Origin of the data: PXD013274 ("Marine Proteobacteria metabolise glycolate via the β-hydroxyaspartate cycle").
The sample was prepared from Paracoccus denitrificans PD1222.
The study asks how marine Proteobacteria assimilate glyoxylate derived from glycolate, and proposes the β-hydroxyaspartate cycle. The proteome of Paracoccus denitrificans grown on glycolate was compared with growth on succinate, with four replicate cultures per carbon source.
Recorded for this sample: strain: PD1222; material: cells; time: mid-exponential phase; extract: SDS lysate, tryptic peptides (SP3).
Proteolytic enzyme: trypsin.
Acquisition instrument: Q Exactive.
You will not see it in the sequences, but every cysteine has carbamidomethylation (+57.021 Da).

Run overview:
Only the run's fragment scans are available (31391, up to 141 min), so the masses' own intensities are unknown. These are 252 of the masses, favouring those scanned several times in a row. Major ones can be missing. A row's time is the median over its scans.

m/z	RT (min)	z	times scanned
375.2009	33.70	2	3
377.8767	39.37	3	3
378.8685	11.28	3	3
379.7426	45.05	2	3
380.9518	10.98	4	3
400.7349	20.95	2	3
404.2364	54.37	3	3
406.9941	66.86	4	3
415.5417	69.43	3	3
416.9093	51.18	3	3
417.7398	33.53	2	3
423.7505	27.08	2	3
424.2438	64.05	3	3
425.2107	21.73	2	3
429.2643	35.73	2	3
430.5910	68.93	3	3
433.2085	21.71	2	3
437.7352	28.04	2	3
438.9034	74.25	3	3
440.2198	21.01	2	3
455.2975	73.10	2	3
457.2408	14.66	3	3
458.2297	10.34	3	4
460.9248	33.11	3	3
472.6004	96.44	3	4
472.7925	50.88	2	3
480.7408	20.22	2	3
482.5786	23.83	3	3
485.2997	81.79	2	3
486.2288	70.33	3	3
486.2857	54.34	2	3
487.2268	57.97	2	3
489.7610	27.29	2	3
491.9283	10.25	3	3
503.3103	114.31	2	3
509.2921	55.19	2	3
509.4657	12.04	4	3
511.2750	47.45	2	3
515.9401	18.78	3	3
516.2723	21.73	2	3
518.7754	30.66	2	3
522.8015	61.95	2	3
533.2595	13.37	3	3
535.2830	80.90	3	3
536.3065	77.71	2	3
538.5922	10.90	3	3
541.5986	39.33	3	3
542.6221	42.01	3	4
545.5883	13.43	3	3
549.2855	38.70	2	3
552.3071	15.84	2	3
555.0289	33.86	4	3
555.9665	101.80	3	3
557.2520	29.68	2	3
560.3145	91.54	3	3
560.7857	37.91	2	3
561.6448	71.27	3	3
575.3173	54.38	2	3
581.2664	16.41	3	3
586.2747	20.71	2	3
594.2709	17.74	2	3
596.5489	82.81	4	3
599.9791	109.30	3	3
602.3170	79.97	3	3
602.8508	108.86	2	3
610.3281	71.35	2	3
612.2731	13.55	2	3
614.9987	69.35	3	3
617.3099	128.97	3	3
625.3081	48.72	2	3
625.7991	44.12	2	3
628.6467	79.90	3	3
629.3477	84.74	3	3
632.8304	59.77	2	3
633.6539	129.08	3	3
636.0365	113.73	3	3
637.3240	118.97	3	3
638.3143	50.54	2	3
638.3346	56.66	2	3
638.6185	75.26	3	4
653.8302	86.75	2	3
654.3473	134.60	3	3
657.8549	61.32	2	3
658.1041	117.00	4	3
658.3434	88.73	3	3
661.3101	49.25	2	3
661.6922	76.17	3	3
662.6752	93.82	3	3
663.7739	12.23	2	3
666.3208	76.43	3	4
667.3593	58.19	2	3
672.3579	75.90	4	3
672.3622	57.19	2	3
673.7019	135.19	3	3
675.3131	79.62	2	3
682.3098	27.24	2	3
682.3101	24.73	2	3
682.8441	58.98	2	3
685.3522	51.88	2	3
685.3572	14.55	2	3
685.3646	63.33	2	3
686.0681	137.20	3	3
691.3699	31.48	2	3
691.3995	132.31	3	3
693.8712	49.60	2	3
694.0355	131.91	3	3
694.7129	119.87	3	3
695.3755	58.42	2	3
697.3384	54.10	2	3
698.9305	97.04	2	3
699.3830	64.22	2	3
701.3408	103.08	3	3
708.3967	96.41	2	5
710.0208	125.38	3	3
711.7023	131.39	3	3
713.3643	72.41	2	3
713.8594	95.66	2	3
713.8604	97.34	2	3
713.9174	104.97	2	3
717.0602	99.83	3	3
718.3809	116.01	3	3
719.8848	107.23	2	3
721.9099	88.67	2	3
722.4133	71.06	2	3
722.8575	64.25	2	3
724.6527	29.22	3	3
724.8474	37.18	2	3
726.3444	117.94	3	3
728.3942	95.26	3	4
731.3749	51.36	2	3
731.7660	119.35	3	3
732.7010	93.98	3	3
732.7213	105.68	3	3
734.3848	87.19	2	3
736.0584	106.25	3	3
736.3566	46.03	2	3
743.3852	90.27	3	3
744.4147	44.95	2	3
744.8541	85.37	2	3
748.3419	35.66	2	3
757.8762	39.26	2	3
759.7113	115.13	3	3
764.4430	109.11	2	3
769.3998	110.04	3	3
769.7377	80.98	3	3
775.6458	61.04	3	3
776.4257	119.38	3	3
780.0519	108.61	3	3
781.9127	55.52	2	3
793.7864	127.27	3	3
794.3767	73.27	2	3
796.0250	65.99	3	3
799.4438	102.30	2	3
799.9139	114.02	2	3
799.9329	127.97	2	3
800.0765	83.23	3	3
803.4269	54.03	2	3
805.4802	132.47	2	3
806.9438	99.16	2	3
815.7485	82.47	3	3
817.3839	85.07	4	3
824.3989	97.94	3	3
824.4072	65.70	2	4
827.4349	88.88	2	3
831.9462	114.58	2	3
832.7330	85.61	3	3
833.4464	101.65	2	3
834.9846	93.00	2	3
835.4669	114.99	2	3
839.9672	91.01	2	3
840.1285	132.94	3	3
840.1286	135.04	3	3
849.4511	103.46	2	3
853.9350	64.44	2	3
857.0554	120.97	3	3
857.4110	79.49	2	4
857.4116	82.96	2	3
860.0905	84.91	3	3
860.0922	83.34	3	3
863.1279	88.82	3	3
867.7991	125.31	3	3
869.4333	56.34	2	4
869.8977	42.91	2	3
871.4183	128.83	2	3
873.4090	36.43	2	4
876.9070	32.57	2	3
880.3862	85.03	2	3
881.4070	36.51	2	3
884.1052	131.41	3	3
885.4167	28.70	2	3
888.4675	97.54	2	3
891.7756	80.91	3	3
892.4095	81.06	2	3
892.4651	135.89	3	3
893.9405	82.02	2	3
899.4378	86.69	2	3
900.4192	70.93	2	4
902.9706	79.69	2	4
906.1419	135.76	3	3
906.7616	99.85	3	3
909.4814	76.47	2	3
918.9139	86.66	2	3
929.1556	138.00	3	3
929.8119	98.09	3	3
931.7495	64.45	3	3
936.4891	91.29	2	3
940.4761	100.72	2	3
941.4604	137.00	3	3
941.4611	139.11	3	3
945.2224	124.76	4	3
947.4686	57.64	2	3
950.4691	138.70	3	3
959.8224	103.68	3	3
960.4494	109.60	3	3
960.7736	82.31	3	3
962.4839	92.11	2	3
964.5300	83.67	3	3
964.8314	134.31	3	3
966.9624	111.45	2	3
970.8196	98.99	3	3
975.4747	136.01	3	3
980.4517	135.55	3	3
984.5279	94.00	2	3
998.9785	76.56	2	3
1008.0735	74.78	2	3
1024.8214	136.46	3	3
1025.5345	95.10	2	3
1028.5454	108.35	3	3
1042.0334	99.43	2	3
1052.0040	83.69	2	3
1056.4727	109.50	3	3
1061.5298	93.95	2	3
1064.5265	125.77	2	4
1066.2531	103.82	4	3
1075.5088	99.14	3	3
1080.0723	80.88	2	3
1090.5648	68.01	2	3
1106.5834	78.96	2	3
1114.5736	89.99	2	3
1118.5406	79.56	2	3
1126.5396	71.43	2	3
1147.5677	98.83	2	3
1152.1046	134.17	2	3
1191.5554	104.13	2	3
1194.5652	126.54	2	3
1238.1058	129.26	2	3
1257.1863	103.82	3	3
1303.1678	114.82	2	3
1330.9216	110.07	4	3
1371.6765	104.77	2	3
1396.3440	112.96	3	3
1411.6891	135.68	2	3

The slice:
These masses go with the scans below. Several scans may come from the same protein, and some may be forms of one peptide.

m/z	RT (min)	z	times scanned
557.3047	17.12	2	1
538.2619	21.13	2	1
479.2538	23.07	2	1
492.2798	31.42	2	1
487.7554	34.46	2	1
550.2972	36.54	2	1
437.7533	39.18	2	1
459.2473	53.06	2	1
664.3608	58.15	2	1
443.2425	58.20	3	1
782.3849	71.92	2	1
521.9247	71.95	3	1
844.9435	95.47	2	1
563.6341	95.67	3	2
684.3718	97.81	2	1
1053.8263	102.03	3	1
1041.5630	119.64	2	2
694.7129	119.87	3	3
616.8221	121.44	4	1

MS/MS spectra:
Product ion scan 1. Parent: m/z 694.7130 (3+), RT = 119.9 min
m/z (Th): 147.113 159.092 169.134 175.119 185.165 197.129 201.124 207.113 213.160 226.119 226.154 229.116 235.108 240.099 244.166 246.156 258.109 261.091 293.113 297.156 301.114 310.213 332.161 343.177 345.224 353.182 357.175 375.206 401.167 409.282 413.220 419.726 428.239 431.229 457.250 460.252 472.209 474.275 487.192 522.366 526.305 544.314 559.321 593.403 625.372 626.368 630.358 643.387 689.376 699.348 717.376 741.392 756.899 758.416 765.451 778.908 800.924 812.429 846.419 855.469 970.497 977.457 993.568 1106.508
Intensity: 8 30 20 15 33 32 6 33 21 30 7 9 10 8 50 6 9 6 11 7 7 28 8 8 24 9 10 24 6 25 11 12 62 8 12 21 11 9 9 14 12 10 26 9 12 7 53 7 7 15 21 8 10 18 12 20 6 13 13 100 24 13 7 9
Ranked matches: {"SFPVIVLAGDIDPQAVDVAR": 0.99}
Protein: Ribosomal protein L11 methyltransferase (prmA, A1AZP0)
Peak assignments: 169.134 int PV-CO; 175.119 y1; 197.129 int PV; 201.124 int DI-CO; 207.113 a2; 226.119 int PQ; 229.116 int DI; 235.108 b2; 246.156 y2; 297.156 int PQA; 310.213 int PVI; 332.161 b3; 345.224 y3; 357.175 int LAGD; 401.167 int GDID; 409.282 int PVIV; 413.220 b4-H2O; 419.726 y8-NH3(2+); 428.239 y8(2+); 431.229 b4; 460.252 y4; 522.366 int PVIVL; 526.305 b5-H2O; 544.314 b5; 559.321 y5; 593.403 int PVIVLA; 625.372 b6-H2O; 630.358 y6; 643.387 b6; 741.392 y7-NH3; 758.416 y7; 855.469 y8; 970.497 y9
Probably mixed in: IVWDGQIYEMEGWVMPK/3 at m/z 694.33, with 147.113 y1; 213.160 b2; 244.166 y2; 375.206 y3; 474.275 y4; 699.348 b6; 717.376 y6; 812.429 b7; 846.419 y7; 977.457 y8; 1106.508 y9

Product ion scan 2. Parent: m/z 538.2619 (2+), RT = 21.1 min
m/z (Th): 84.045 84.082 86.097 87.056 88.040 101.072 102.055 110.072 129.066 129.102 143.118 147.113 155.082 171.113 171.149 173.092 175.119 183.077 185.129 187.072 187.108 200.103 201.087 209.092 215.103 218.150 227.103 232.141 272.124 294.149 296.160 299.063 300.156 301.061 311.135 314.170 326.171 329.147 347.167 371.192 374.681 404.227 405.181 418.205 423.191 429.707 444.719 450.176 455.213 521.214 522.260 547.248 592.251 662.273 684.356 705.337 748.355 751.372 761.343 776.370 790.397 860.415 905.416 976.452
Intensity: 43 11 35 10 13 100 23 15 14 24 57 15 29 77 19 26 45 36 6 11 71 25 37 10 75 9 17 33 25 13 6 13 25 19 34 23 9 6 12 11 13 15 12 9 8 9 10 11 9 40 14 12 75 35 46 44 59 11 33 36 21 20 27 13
Ranked matches: {"VAEALAACDR": 0.99}
Protein: tRNA pseudouridine synthase A (truA, A1AZF2)
Peak assignments: 84.045 imm(E-H2O); 86.097 imm(L/I); 88.040 imm(D); 102.055 imm(E); 143.118 a2; 171.113 b2; 175.119 y1; 272.124 int AEA; 296.160 int EAL-H2O; 300.156 b3; 314.170 int EAL; 371.192 b4; 450.176 y3; 521.214 y4; 592.251 y5; 705.337 y6; 776.370 y7; 905.416 y8; 976.452 y9
Probably mixed in: EAQPEVEM[Oxidation]K/2 at m/z 538.75, with 147.113 y1; 201.087 b2; 294.149 y2; 329.147 b3; 423.191 y3; 522.260 y4; 748.355 y6

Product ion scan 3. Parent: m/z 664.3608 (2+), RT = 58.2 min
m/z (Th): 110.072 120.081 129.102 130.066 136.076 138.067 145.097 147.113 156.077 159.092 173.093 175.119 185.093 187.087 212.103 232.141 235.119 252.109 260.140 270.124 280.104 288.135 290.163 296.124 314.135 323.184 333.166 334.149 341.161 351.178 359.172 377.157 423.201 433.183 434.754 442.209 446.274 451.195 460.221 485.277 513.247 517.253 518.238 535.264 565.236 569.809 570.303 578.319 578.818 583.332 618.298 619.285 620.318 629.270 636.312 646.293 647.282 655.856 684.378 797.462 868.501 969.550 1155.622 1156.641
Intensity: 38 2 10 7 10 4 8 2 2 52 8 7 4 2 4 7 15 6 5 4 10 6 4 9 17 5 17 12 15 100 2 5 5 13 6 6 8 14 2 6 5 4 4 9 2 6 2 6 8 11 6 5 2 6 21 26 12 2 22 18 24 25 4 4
Ranked matches: {"ATWTALTHTIGR": 0.99}
Protein: Ribosomal protein L11 methyltransferase (prmA, A1AZP0)
Peak assignments: 110.072 imm(H); 145.097 a2; 159.092 imm(W); 173.093 b2; 175.119 y1; 232.141 y2; 260.140 int TW-CO; 270.124 int TW-H2O; 288.135 int TW; 341.161 b3-H2O; 359.172 b3; 434.754 y8(2+); 442.209 b4-H2O; 446.274 y4; 460.221 b4; 485.277 y9(2+); 513.247 b5-H2O; 569.809 y10-NH3(2+); 578.319 y10(2+); 578.818 y10(2+) iso1; 583.332 y5; 684.378 y6; 797.462 y7; 868.501 y8; 969.550 y9; 1155.622 y10

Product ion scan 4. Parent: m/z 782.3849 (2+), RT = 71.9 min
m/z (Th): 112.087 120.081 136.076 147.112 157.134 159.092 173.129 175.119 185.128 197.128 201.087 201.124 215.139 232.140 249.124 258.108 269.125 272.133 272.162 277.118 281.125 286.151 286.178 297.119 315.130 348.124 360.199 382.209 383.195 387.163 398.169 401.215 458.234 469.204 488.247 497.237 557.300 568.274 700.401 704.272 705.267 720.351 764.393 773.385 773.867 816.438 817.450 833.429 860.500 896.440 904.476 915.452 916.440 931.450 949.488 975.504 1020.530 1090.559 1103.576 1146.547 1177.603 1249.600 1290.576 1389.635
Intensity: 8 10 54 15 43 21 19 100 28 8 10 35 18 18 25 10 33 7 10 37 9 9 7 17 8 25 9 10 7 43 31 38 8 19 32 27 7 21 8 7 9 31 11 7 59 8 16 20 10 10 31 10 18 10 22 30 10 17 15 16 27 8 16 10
Ranked matches: {"RDDMGEWSTLVVR": 0.90}
Protein: Ribosomal protein L11 methyltransferase (prmA, A1AZP0)
Peak assignments: 112.087 imm(R-NH3); 159.092 imm(W); 175.119 y1; 272.133 b2; 387.163 b3; 488.247 int WSTL; 704.272 b6; 773.385 prec-H2O(2+); 773.867 prec-NH3(2+); 860.500 y7; 1177.603 y10; 1290.576 b11; 1389.635 b12

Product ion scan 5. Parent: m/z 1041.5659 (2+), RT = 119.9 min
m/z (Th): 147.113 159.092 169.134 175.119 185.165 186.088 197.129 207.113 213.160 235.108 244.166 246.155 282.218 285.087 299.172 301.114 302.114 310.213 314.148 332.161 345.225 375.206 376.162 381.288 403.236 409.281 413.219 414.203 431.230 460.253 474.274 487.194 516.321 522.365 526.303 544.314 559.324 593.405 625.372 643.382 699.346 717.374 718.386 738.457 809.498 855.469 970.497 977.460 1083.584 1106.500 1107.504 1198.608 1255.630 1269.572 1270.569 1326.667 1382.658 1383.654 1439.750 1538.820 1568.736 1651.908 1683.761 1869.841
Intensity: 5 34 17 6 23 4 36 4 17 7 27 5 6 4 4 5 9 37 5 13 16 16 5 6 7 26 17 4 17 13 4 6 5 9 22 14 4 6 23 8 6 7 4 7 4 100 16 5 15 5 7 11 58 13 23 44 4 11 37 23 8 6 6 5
Same neutral mass as scan 1, in a different charge state and at about the same time. Recurring here: scan 1's b6, y1, y2, y3, y4, y5, y8 and y9.
Ranked matches: {"SFPVIVLAGDIDPQAVDVAR": 0.99}
Protein: Ribosomal protein L11 methyltransferase (prmA, A1AZP0)
Peak assignments: 169.134 int PV-CO; 175.119 y1; 197.129 int PV; 207.113 a2; 235.108 b2; 246.155 y2; 299.172 int QAV; 310.213 int PVI; 314.148 b3-H2O; 332.161 b3; 345.225 y3; 403.236 a4; 409.281 int PVIV; 413.219 b4-H2O; 431.230 b4; 460.253 y4; 516.321 a5; 522.365 int PVIVL; 526.303 b5-H2O; 544.314 b5; 559.324 y5; 593.405 int PVIVLA; 625.372 b6-H2O; 643.382 b6; 738.457 b7-H2O; 809.498 b8-H2O; 855.469 y8; 970.497 y9; 1083.584 y10; 1198.608 y11; 1255.630 y12; 1326.667 y13; 1439.750 y14; 1538.820 y15; 1651.908 y16
Probably mixed in: IVWDGQIYEMEGWVMPK/2 at m/z 1041.00, with 147.113 y1; 213.160 b2; 244.166 y2; 375.206 y3; 474.274 y4; 699.346 b6; 717.374 y6; 977.460 y8; 1106.500 y9; 1269.572 y10; 1382.658 y11

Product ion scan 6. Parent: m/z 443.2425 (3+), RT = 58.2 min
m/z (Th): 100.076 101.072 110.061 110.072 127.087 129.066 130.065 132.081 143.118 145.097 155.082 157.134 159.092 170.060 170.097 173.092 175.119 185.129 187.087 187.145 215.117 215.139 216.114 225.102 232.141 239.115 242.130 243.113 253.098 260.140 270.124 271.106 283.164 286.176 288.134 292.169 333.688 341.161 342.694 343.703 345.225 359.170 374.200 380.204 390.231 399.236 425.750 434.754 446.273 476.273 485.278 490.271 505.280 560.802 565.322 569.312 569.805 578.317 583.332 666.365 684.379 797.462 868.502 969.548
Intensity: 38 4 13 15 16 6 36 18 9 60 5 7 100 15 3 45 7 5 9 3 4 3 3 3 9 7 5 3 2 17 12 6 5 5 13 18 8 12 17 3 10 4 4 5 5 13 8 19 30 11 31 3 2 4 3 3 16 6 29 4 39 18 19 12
The same neutral mass as scan 3, at another charge and at about the same time. The peaks in common include scan 3's y5, y6, y7, y8, y8(2+), y9, y9(2+) and y10(2+).
Ranked matches: {"ATWTALTHTIGR": 0.99}
Protein: Ribosomal protein L11 methyltransferase (prmA, A1AZP0)
Peak assignments: 110.072 imm(H); 145.097 a2; 155.082 b2-H2O; 157.134 int AL-CO; 159.092 imm(W); 173.092 b2; 175.119 y1; 185.129 int AL; 187.145 int LT-CO; 215.117 y2-NH3; 215.139 int LT; 232.141 y2; 239.115 int TH; 260.140 int TW-CO; 270.124 int TW-H2O; 283.164 y5-H2O(2+); 286.176 int TAL; 288.134 int TW; 292.169 y5(2+); 333.688 y6-H2O(2+); 341.161 b3-H2O; 342.694 y6(2+); 345.225 y3; 359.170 b3; 390.231 y7-H2O(2+); 399.236 y7(2+); 425.750 y8-H2O(2+); 434.754 y8(2+); 446.273 y4; 476.273 y9-H2O(2+); 485.278 y9(2+); 565.322 y5-H2O; 569.312 y10-H2O(2+); 569.805 y10-NH3(2+); 578.317 y10(2+); 583.332 y5; 666.365 y6-H2O; 684.379 y6; 797.462 y7; 868.502 y8; 969.548 y9

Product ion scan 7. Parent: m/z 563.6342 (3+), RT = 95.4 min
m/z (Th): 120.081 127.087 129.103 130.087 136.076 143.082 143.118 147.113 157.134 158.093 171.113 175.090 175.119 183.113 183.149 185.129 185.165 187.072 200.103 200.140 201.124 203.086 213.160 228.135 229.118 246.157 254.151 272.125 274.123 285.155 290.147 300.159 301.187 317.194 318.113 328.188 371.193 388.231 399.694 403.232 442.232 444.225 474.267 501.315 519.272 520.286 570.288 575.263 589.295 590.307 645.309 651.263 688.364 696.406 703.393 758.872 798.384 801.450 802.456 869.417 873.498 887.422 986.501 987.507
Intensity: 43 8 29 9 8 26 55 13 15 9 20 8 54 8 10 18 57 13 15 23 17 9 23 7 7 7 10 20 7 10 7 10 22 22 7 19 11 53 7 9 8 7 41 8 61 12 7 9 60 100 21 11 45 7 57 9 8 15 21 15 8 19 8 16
Ranked matches: {"IVDIGCGTAVLAMAAAR": 0.99}
Protein: Ribosomal protein L11 methyltransferase (prmA, A1AZP0)
Peak assignments: 143.118 int IG-CO; 157.134 int LA-CO; 158.093 y1-NH3; 171.113 int IG; 175.090 int AM-CO; 175.119 y1; 185.129 int LA; 185.165 a2; 201.124 int DI-CO; 203.086 int AM; 213.160 b2; 229.118 int DI; 246.157 y2; 274.123 int AMA; 317.194 y3; 328.188 b3; 388.231 y4; 519.272 y5; 590.307 y6; 703.393 y7; 798.384 b8-H2O; 802.456 y8; 869.417 b9-H2O; 873.498 y9; 887.422 b9; 986.501 b10
Probably mixed in: AAEVAQMGEIVDALDR/3 at m/z 563.28, with 143.082 b2; 272.125 b3; 290.147 y2; 371.193 b4; 403.232 y3; 442.232 b5; 474.267 y4; 570.288 b6; 589.295 y5; 688.364 y6; 801.450 y7; 987.507 y9

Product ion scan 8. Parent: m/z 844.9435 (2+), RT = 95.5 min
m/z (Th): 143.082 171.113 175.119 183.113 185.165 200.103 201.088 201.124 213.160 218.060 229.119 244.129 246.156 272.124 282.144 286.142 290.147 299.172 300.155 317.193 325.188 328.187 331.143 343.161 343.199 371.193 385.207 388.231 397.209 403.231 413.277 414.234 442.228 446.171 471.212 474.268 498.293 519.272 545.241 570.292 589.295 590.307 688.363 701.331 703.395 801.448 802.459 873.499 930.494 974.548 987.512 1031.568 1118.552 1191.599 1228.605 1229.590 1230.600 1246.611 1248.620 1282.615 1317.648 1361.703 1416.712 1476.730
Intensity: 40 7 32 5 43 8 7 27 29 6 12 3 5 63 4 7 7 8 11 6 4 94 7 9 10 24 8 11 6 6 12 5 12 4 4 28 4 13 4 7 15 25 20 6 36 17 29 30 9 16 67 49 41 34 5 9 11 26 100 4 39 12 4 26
The same neutral mass as scan 7, in a different charge state and at about the same time. Shared peaks include scan 7's y2, y3, y4, y5, y6, y7, y8 and y9.
Ranked matches: {"IVDIGCGTAVLAMAAAR": 0.99}
Protein: Ribosomal protein L11 methyltransferase (prmA, A1AZP0)
Peak assignments: 171.113 int IG; 175.119 y1; 185.165 a2; 201.124 int DI-CO; 213.160 b2; 218.060 int GC; 229.119 int DI; 246.156 y2; 286.142 int DIG; 317.193 y3; 328.187 b3; 331.143 int IGC; 385.207 int VDIG; 388.231 y4; 446.171 int DIGC; 498.293 b5; 519.272 y5; 590.307 y6; 703.395 y7; 802.459 y8; 873.499 y9; 974.548 y10; 1031.568 y11; 1191.599 y12; 1230.600 y13-H2O; 1248.620 y13; 1361.703 y14; 1476.730 y15
Probably mixed in: AAEVAQMGEIVDALDR/2 at m/z 844.42, with 143.082 b2; 272.124 b3; 290.147 y2; 371.193 b4; 403.231 y3; 442.228 b5; 474.268 y4; 570.292 b6; 589.295 y5; 688.363 y6; 701.331 b7; 801.448 y7; 930.494 y8; 987.512 y9; 1118.552 y10; 1246.611 y11; 1317.648 y12; 1416.712 y13

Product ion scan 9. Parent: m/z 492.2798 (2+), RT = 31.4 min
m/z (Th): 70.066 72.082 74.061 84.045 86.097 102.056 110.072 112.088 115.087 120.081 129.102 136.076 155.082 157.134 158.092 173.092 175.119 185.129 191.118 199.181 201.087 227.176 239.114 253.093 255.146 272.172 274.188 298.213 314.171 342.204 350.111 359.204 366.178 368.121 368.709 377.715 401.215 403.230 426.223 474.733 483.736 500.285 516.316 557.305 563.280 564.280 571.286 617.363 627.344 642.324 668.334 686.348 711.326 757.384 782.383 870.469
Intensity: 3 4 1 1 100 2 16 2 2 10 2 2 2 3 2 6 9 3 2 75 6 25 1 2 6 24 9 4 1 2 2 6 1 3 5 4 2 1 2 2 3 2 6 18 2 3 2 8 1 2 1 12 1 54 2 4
Ranked matches: {"LIAEGVEPR": 0.99}
Protein: Ribosomal protein L11 methyltransferase (prmA, A1AZP0)
Peak assignments: 70.066 imm(P); 72.082 imm(V); 84.045 imm(E-H2O); 86.097 imm(L/I); 102.056 imm(E); 112.088 imm(R-NH3); 157.134 int IA-CO; 158.092 y1-NH3; 173.092 int AE-CO; 175.119 y1; 185.129 int IA; 199.181 a2; 201.087 int AE; 227.176 b2; 255.146 y2-NH3; 272.172 y2; 298.213 b3; 314.171 int IAE; 401.215 y3; 500.285 y4; 557.305 y5; 668.334 y6-H2O; 686.348 y6; 757.384 y7; 870.469 y8

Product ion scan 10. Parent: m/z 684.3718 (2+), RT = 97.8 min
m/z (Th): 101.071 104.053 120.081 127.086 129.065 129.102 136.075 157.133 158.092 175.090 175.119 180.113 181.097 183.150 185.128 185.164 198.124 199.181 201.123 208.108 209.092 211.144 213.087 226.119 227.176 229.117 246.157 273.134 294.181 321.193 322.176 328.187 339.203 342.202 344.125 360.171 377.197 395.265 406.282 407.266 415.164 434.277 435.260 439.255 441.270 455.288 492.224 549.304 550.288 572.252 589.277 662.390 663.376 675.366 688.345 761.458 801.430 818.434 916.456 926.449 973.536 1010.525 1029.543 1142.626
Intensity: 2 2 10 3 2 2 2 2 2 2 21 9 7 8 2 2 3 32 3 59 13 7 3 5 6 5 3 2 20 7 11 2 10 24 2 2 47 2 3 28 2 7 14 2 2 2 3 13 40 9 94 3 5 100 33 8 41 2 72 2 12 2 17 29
Ranked matches: {"QPLIDLVPDMAR": 0.99}
Protein: Ribosomal protein L11 methyltransferase (prmA, A1AZP0)
Peak assignments: 101.071 a1; 104.053 imm(M); 158.092 y1-NH3; 175.119 y1; 183.150 int PL-CO; 198.124 a2; 199.181 int LI-CO; 201.123 int ID-CO; 208.108 b2-H2O; 209.092 b2-NH3; 211.144 int PL; 213.087 int PD; 226.119 b2; 227.176 int LI; 229.117 int ID; 246.157 y2; 321.193 b3-H2O; 322.176 b3-NH3; 328.187 int DLV; 339.203 b3; 342.202 int LID; 344.125 int PDM; 360.171 y3-NH3; 377.197 y3; 415.164 int PDMA; 434.277 b4-H2O; 435.260 b4-NH3; 439.255 int PLID; 441.270 int IDLV; 455.288 int LIDL; 492.224 y4; 549.304 b5-H2O; 550.288 b5-NH3; 572.252 y5-NH3; 589.277 y5; 662.390 b6-H2O; 663.376 b6-NH3; 675.366 prec-H2O(2+); 688.345 y6; 761.458 b7-H2O; 801.430 y7; 916.456 y8; 973.536 b9-H2O; 1029.543 y9; 1142.626 y10

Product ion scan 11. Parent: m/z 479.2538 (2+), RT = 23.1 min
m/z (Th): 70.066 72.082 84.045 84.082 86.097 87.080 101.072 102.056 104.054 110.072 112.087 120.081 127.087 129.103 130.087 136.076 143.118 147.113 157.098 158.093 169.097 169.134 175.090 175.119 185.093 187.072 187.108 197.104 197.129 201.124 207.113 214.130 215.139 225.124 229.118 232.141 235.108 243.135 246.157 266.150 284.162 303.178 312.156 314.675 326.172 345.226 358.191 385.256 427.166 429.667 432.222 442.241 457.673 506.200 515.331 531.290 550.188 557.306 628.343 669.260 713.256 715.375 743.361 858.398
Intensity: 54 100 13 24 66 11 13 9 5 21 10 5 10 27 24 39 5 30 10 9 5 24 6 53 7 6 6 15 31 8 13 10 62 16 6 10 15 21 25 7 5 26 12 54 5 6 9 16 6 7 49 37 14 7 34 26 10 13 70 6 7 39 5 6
Ranked matches: {"ELSPVEAGR": 0.99}
Protein: Ribosomal protein L11 methyltransferase (prmA, A1AZP0)
Peak assignments: 70.066 imm(P); 72.082 imm(V); 84.045 imm(E-H2O); 86.097 imm(L/I); 102.056 a1; 112.087 imm(R-NH3); 157.098 int SP-CO; 158.093 y1-NH3; 169.134 int PV-CO; 175.119 y1; 185.093 int SP; 197.129 int PV; 201.124 int LS; 214.130 y2-H2O; 215.139 a2; 225.124 b2-H2O; 229.118 int VE; 232.141 y2; 243.135 b2; 266.150 y5(2+); 284.162 int SPV; 303.178 y3; 312.156 b3-H2O; 314.675 y6(2+); 326.172 int PVE; 358.191 y7(2+); 432.222 y4; 531.290 y5; 628.343 y6; 715.375 y7

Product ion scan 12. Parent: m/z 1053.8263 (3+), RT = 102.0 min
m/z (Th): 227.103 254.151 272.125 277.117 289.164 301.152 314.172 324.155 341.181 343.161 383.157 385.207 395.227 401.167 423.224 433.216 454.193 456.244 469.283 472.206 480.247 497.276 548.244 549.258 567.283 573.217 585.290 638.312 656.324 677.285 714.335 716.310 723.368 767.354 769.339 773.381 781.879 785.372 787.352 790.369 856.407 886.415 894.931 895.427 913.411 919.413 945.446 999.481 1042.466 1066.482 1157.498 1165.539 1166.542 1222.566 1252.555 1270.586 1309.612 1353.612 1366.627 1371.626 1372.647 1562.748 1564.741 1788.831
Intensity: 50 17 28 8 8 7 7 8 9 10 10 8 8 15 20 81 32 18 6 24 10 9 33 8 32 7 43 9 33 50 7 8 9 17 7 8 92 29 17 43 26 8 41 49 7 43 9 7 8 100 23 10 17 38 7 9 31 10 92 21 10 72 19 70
Ranked matches: {"EAAEALAEAGEDLTPEPVGSGVFEIEDGSNR": 0.99}
Protein: Ribosomal protein L11 methyltransferase (prmA, A1AZP0)
Peak assignments: 227.103 int PE; 254.151 int PVG; 272.125 b3; 277.117 int FE; 289.164 y2; 301.152 int VGSG; 314.172 int EAL; 324.155 int PEP; 341.181 int PVGS; 343.161 int AAEA; 383.157 b4-H2O; 385.207 int AEAL; 401.167 b4; 423.224 int PEPV; 433.216 y4; 454.193 b5-H2O; 472.206 b5; 480.247 int PEPVG; 497.276 int PVGSGV; 548.244 y5; 567.283 b6-H2O; 585.290 b6; 638.312 b7-H2O; 656.324 b7; 677.285 y6; 767.354 b8-H2O; 781.879 y15(2+); 785.372 b8; 790.369 y7; 856.407 b9; 886.415 y17-NH3(2+); 894.931 y17(2+); 895.427 b10-H2O; 919.413 y8; 945.446 y18(2+); 1042.466 b11; 1066.482 y9; 1157.498 b12; 1165.539 y10; 1222.566 y11; 1270.586 b13; 1309.612 y12; 1353.612 b14-H2O; 1366.627 y13; 1371.626 b14; 1562.748 y15; 1788.831 y17

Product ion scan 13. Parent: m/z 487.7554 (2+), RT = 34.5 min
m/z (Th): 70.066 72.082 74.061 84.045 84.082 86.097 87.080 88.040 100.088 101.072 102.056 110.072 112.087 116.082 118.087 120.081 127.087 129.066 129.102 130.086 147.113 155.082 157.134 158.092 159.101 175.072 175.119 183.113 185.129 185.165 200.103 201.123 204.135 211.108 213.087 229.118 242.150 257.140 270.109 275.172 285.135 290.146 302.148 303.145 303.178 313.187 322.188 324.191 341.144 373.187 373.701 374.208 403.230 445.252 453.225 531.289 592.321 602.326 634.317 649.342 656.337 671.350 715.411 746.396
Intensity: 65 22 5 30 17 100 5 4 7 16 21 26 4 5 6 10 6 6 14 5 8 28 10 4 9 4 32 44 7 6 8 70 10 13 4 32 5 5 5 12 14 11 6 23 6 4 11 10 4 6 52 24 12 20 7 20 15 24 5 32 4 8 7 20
Ranked matches: {"LDPGFAAGAR": 0.99}
Protein: tRNA pseudouridine synthase A (truA, A1AZF2)
Peak assignments: 70.066 imm(P); 86.097 imm(L/I); 88.040 imm(D); 101.072 int AG-CO; 112.087 imm(R-NH3); 120.081 imm(F); 127.087 int PG-CO; 129.066 int AG; 155.082 int PG; 158.092 y1-NH3; 175.119 y1; 200.103 int AAG; 201.123 a2; 211.108 b2-H2O; 213.087 int DP; 229.118 b2; 270.109 int DPG; 302.148 int PGF; 303.178 y3; 373.187 int PGFA; 373.701 y8(2+); 445.252 y5; 592.321 y6; 649.342 y7; 746.396 y8

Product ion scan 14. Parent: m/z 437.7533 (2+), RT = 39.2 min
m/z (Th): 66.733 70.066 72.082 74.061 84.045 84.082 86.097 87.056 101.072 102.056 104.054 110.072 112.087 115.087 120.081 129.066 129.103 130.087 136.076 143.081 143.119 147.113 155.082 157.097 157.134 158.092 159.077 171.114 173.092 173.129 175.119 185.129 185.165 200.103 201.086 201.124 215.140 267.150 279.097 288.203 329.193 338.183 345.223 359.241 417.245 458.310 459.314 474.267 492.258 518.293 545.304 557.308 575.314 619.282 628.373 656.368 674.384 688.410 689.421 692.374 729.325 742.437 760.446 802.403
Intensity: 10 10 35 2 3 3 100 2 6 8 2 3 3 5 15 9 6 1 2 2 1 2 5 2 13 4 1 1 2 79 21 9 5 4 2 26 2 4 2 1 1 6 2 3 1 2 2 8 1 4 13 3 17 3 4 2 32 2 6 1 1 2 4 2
Ranked matches: {"SIVGTLER": 0.85}
Protein: tRNA pseudouridine synthase A (truA, A1AZF2)
Peak assignments: 72.082 imm(V); 74.061 imm(T); 84.045 imm(E-H2O); 86.097 imm(L/I); 102.056 imm(E); 112.087 imm(R-NH3); 129.103 int VG-CO; 157.097 int VG; 158.092 y1-NH3; 159.077 int GT; 173.129 a2; 175.119 y1; 201.124 b2; 215.140 int TL; 417.245 y3; 518.293 y4; 557.308 y5-H2O; 575.314 y5; 656.368 y6-H2O; 674.384 y6

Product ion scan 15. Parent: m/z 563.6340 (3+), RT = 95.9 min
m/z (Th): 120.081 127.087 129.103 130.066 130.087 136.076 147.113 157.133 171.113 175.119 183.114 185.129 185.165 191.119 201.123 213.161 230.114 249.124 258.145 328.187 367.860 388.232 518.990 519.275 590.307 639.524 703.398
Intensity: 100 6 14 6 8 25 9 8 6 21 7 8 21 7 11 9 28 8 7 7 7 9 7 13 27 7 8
The same precursor as scan 7. Shared peaks include scan 7's b2, b3, y1, y4, y5, y6 and y7.
Ranked matches: {"IVDIGCGTAVLAMAAAR": 0.90}
Protein: Ribosomal protein L11 methyltransferase (prmA, A1AZP0)
Peak assignments: 175.119 y1; 185.165 a2; 213.161 b2; 230.114 int GTA; 328.187 b3; 388.232 y4; 519.275 y5; 590.307 y6; 703.398 y7

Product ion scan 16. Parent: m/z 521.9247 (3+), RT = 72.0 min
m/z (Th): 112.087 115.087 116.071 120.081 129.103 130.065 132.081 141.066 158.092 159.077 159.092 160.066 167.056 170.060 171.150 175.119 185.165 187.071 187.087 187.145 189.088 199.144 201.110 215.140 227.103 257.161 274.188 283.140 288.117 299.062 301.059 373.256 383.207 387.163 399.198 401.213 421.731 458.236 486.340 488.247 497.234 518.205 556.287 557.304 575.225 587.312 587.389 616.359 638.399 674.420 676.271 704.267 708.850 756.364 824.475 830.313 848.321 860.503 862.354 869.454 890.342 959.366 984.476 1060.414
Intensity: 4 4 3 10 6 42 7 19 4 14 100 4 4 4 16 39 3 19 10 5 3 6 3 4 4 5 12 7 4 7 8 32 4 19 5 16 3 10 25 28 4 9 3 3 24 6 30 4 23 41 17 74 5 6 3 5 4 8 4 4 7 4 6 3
Same neutral mass as scan 4, in a different charge state and at about the same time. Recurring here: scan 4's b3, b6, y1 and y7.
Ranked matches: {"RDDMGEWSTLVVR": 0.99}
Protein: Ribosomal protein L11 methyltransferase (prmA, A1AZP0)
Peak assignments: 112.087 imm(R-NH3); 158.092 y1-NH3; 159.077 int GE-CO; 159.092 imm(W); 171.150 int VV-CO; 175.119 y1; 187.071 int GE; 187.145 int TL-CO; 189.088 int ST; 199.144 int VV; 215.140 int TL; 257.161 y2-NH3; 274.188 y2; 288.117 b5(2+); 373.256 y3; 387.163 b3; 486.340 y4; 518.205 b4; 575.225 b5; 587.389 y5; 674.420 y6; 676.271 a6; 704.267 b6; 860.503 y7; 862.354 a7; 890.342 b7; 959.366 b8-H2O; 1060.414 b9-H2O

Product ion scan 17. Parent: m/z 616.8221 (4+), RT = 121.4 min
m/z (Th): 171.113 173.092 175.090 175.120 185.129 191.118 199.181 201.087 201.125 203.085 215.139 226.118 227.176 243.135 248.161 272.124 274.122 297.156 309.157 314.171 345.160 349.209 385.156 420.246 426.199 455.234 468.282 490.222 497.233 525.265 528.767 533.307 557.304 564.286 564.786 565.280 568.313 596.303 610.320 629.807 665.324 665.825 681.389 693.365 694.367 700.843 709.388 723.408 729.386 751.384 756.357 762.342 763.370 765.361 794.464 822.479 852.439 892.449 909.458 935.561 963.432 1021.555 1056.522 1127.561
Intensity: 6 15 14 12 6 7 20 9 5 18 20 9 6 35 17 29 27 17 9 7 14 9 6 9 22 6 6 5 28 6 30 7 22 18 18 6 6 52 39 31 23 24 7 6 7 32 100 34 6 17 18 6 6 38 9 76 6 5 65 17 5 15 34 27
Ranked matches: {"VPAGAEALLIEAAMAFGTGHHATTK": 0.99}
Protein: Ribosomal protein L11 methyltransferase (prmA, A1AZP0)
Peak assignments: 173.092 int AT; 175.090 int AM-CO; 185.129 int AL; 199.181 int LL-CO; 201.087 int AE; 203.085 int AM; 215.139 int IE-CO; 226.118 int PAG; 227.176 int LL; 243.135 int IE; 248.161 y2; 272.124 int AEA; 274.122 int AAM; 297.156 int PAGA; 314.171 int EAL; 345.160 int AAMA; 349.209 y3; 420.246 y4; 426.199 int PAGAE; 455.234 y9(2+); 497.233 int PAGAEA; 525.265 b6; 528.767 y10(2+); 557.304 y5; 564.286 y11(2+); 564.786 y11(2+) iso1; 568.313 a7; 596.303 b7; 629.807 y12(2+); 665.324 y13(2+); 665.825 y13(2+) iso1; 694.367 y6; 700.843 y14(2+); 709.388 b8; 751.384 y7; 756.357 y15-H2O(2+); 765.361 y15(2+); 822.479 b9; 852.439 y8; 909.458 y9; 935.561 b10; 1056.522 y10; 1127.561 y11

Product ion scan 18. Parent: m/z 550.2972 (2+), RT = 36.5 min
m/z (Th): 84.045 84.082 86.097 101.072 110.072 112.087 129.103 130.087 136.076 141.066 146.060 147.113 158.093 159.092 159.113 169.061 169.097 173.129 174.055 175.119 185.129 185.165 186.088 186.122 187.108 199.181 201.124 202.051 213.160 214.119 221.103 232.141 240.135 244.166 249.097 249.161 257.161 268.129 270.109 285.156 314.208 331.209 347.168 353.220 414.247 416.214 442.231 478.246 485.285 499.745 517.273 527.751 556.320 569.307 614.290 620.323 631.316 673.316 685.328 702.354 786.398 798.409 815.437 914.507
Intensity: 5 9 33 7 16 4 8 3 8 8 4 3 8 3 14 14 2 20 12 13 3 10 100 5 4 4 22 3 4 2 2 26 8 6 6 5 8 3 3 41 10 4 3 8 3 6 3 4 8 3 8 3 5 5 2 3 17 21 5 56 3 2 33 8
Ranked matches: {"ANVIANGLDGR": 0.99}
Protein: Ribosomal protein L11 methyltransferase (prmA, A1AZP0)
Peak assignments: 86.097 imm(L/I); 112.087 imm(R-NH3); 158.093 a2; 169.061 b2-NH3; 175.119 y1; 185.129 int IA; 185.165 int VI-CO; 186.088 b2; 186.122 int NV-CO; 213.160 int VI; 214.119 int NV; 232.141 y2; 257.161 a3; 268.129 b3-NH3; 285.156 b3; 347.168 y3; 517.273 y5; 614.290 y6-NH3; 631.316 y6; 685.328 y7-NH3; 702.354 y7; 798.409 y8-NH3; 815.437 y8; 914.507 y9

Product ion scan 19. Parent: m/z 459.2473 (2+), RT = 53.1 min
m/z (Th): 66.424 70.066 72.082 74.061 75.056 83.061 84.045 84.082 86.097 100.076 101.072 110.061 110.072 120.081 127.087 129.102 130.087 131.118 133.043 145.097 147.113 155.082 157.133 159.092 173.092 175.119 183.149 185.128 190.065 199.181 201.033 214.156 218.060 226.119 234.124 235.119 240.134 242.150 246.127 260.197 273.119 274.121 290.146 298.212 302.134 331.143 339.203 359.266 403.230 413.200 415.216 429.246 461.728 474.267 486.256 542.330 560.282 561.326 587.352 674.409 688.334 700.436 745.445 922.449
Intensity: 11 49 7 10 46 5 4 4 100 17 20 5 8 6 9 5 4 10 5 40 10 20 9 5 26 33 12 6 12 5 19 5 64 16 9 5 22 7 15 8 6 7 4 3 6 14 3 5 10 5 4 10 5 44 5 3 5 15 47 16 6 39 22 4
Ranked matches: {"GCLLALDR": 0.99}
Protein: Ribosomal protein L11 methyltransferase (prmA, A1AZP0)
Peak assignments: 86.097 imm(L/I); 133.043 imm(C(cam)); 175.119 y1; 190.065 a2; 218.060 b2; 273.119 y2-NH3; 290.146 y2; 298.212 int LLA; 331.143 b3; 403.230 y3; 474.267 y4; 587.352 y5; 700.436 y6
Probably mixed in: ATALSDVLK/2 at m/z 459.27, with 147.113 y1; 173.092 b2; 260.197 y2; 359.266 y3; 561.326 y5; 674.409 y6; 745.445 y7

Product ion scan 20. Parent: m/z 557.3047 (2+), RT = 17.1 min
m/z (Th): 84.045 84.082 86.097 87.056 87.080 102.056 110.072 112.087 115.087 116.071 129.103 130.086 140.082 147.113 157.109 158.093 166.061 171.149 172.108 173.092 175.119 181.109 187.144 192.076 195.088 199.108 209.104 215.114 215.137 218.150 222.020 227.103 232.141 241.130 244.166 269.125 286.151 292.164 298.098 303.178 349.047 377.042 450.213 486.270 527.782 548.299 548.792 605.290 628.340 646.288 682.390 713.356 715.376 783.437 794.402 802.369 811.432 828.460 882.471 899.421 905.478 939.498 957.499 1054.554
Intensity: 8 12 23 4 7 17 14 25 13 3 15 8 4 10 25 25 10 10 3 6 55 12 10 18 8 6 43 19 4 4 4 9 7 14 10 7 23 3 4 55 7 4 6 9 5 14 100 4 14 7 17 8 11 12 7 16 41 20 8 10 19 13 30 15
Compared with scan 11, this peptide measures about 156.10 Da heavier. The peaks in common include scan 11's y1, y2, y3, y6 and y7.
Ranked matches: {"RELSPVEAGR": 0.99}
Protein: Ribosomal protein L11 methyltransferase (prmA, A1AZP0)
Peak assignments: 84.045 imm(E-H2O); 86.097 imm(L/I); 102.056 imm(E); 112.087 imm(R-NH3); 157.109 y1-H2O; 158.093 y1-NH3; 175.119 y1; 215.114 y2-NH3; 232.141 y2; 269.125 b2-NH3; 286.151 b2; 292.164 b5(2+); 303.178 y3; 486.270 b4; 548.299 prec-H2O(2+); 548.792 prec-NH3(2+); 628.340 y6; 682.390 b6; 715.376 y7; 783.437 a7; 794.402 b7-NH3; 811.432 b7; 828.460 y8; 882.471 b8; 939.498 b9; 957.499 y9

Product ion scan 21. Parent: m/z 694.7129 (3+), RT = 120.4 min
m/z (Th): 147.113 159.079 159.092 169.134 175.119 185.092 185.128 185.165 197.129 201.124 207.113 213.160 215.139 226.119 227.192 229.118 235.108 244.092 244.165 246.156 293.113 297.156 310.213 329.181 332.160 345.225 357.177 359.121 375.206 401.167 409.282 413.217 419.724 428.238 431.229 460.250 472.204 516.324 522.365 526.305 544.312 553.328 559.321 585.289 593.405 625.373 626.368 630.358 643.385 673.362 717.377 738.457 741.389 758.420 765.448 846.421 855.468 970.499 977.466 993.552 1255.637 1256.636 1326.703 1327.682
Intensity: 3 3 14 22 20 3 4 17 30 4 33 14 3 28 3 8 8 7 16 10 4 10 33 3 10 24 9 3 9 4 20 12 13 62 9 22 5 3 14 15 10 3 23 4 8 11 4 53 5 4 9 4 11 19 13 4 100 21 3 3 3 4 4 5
The same precursor as scan 1. The peaks in common include that scan's y3, y4, y5, y6, y7, y8, y8(2+) and y9.
Ranked matches: {"SFPVIVLAGDIDPQAVDVAR": 0.99}
Protein: Ribosomal protein L11 methyltransferase (prmA, A1AZP0)
Peak assignments: 169.134 int PV-CO; 175.119 y1; 185.128 int LA; 185.165 int VI-CO; 197.129 int PV; 201.124 int DI-CO; 207.113 a2; 213.160 int VI; 226.119 int PQ; 229.118 int DI; 235.108 b2; 244.092 int AGD; 246.156 y2; 297.156 int PQA; 310.213 int PVI; 332.160 b3; 345.225 y3; 357.177 int LAGD; 401.167 int GDID; 409.282 int PVIV; 413.217 b4-H2O; 419.724 y8-NH3(2+); 428.238 y8(2+); 431.229 b4; 460.250 y4; 522.365 int PVIVL; 526.305 b5-H2O; 544.312 b5; 559.321 y5; 593.405 int PVIVLA; 625.373 b6-H2O; 630.358 y6; 643.385 b6; 738.457 b7-H2O; 741.389 y7-NH3; 758.420 y7; 855.468 y8; 970.499 y9; 1255.637 y12; 1256.636 y12 iso1

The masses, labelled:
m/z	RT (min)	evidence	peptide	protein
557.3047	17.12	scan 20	RELSPVEAGR	prmA
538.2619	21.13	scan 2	VAEALAACDR	truA
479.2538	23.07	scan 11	ELSPVEAGR	prmA
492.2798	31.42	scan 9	LIAEGVEPR	prmA
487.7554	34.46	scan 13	LDPGFAAGAR	truA
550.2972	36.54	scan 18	ANVIANGLDGR	prmA
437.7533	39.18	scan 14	SIVGTLER	truA
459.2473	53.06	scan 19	GCLLALDR	prmA
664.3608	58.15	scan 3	ATWTALTHTIGR	prmA
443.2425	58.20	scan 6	ATWTALTHTIGR	prmA
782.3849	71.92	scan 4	RDDMGEWSTLVVR	prmA
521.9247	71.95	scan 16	RDDMGEWSTLVVR	prmA
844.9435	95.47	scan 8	IVDIGCGTAVLAMAAAR	prmA
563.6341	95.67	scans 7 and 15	IVDIGCGTAVLAMAAAR	prmA
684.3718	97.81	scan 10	QPLIDLVPDMAR	prmA
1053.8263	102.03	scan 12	EAAEALAEAGEDLTPEPVGSGVFEIEDGSNR	prmA
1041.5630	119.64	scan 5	SFPVIVLAGDIDPQAVDVAR	prmA
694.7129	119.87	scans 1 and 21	SFPVIVLAGDIDPQAVDVAR	prmA
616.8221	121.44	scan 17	VPAGAEALLIEAAMAFGTGHHATTK	prmA

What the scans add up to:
- Scans 1, 3, 4, 5, 6, 7, 8, 9, 10, 11, 12, 15, 16, 17, 18, 19, 20 and 21: 12 peptides of Ribosomal protein L11 methyltransferase (prmA, A1AZP0). These scans cover residues 2-44, 88-97, 109-150, 152-199, 229-240 and 275-287 of its 289 residues.
- Scans 2, 13 and 14: 3 peptides of tRNA pseudouridine synthase A (truA, A1AZF2). These scans cover residues 38-47, 206-213 and 224-233 of its 261 residues.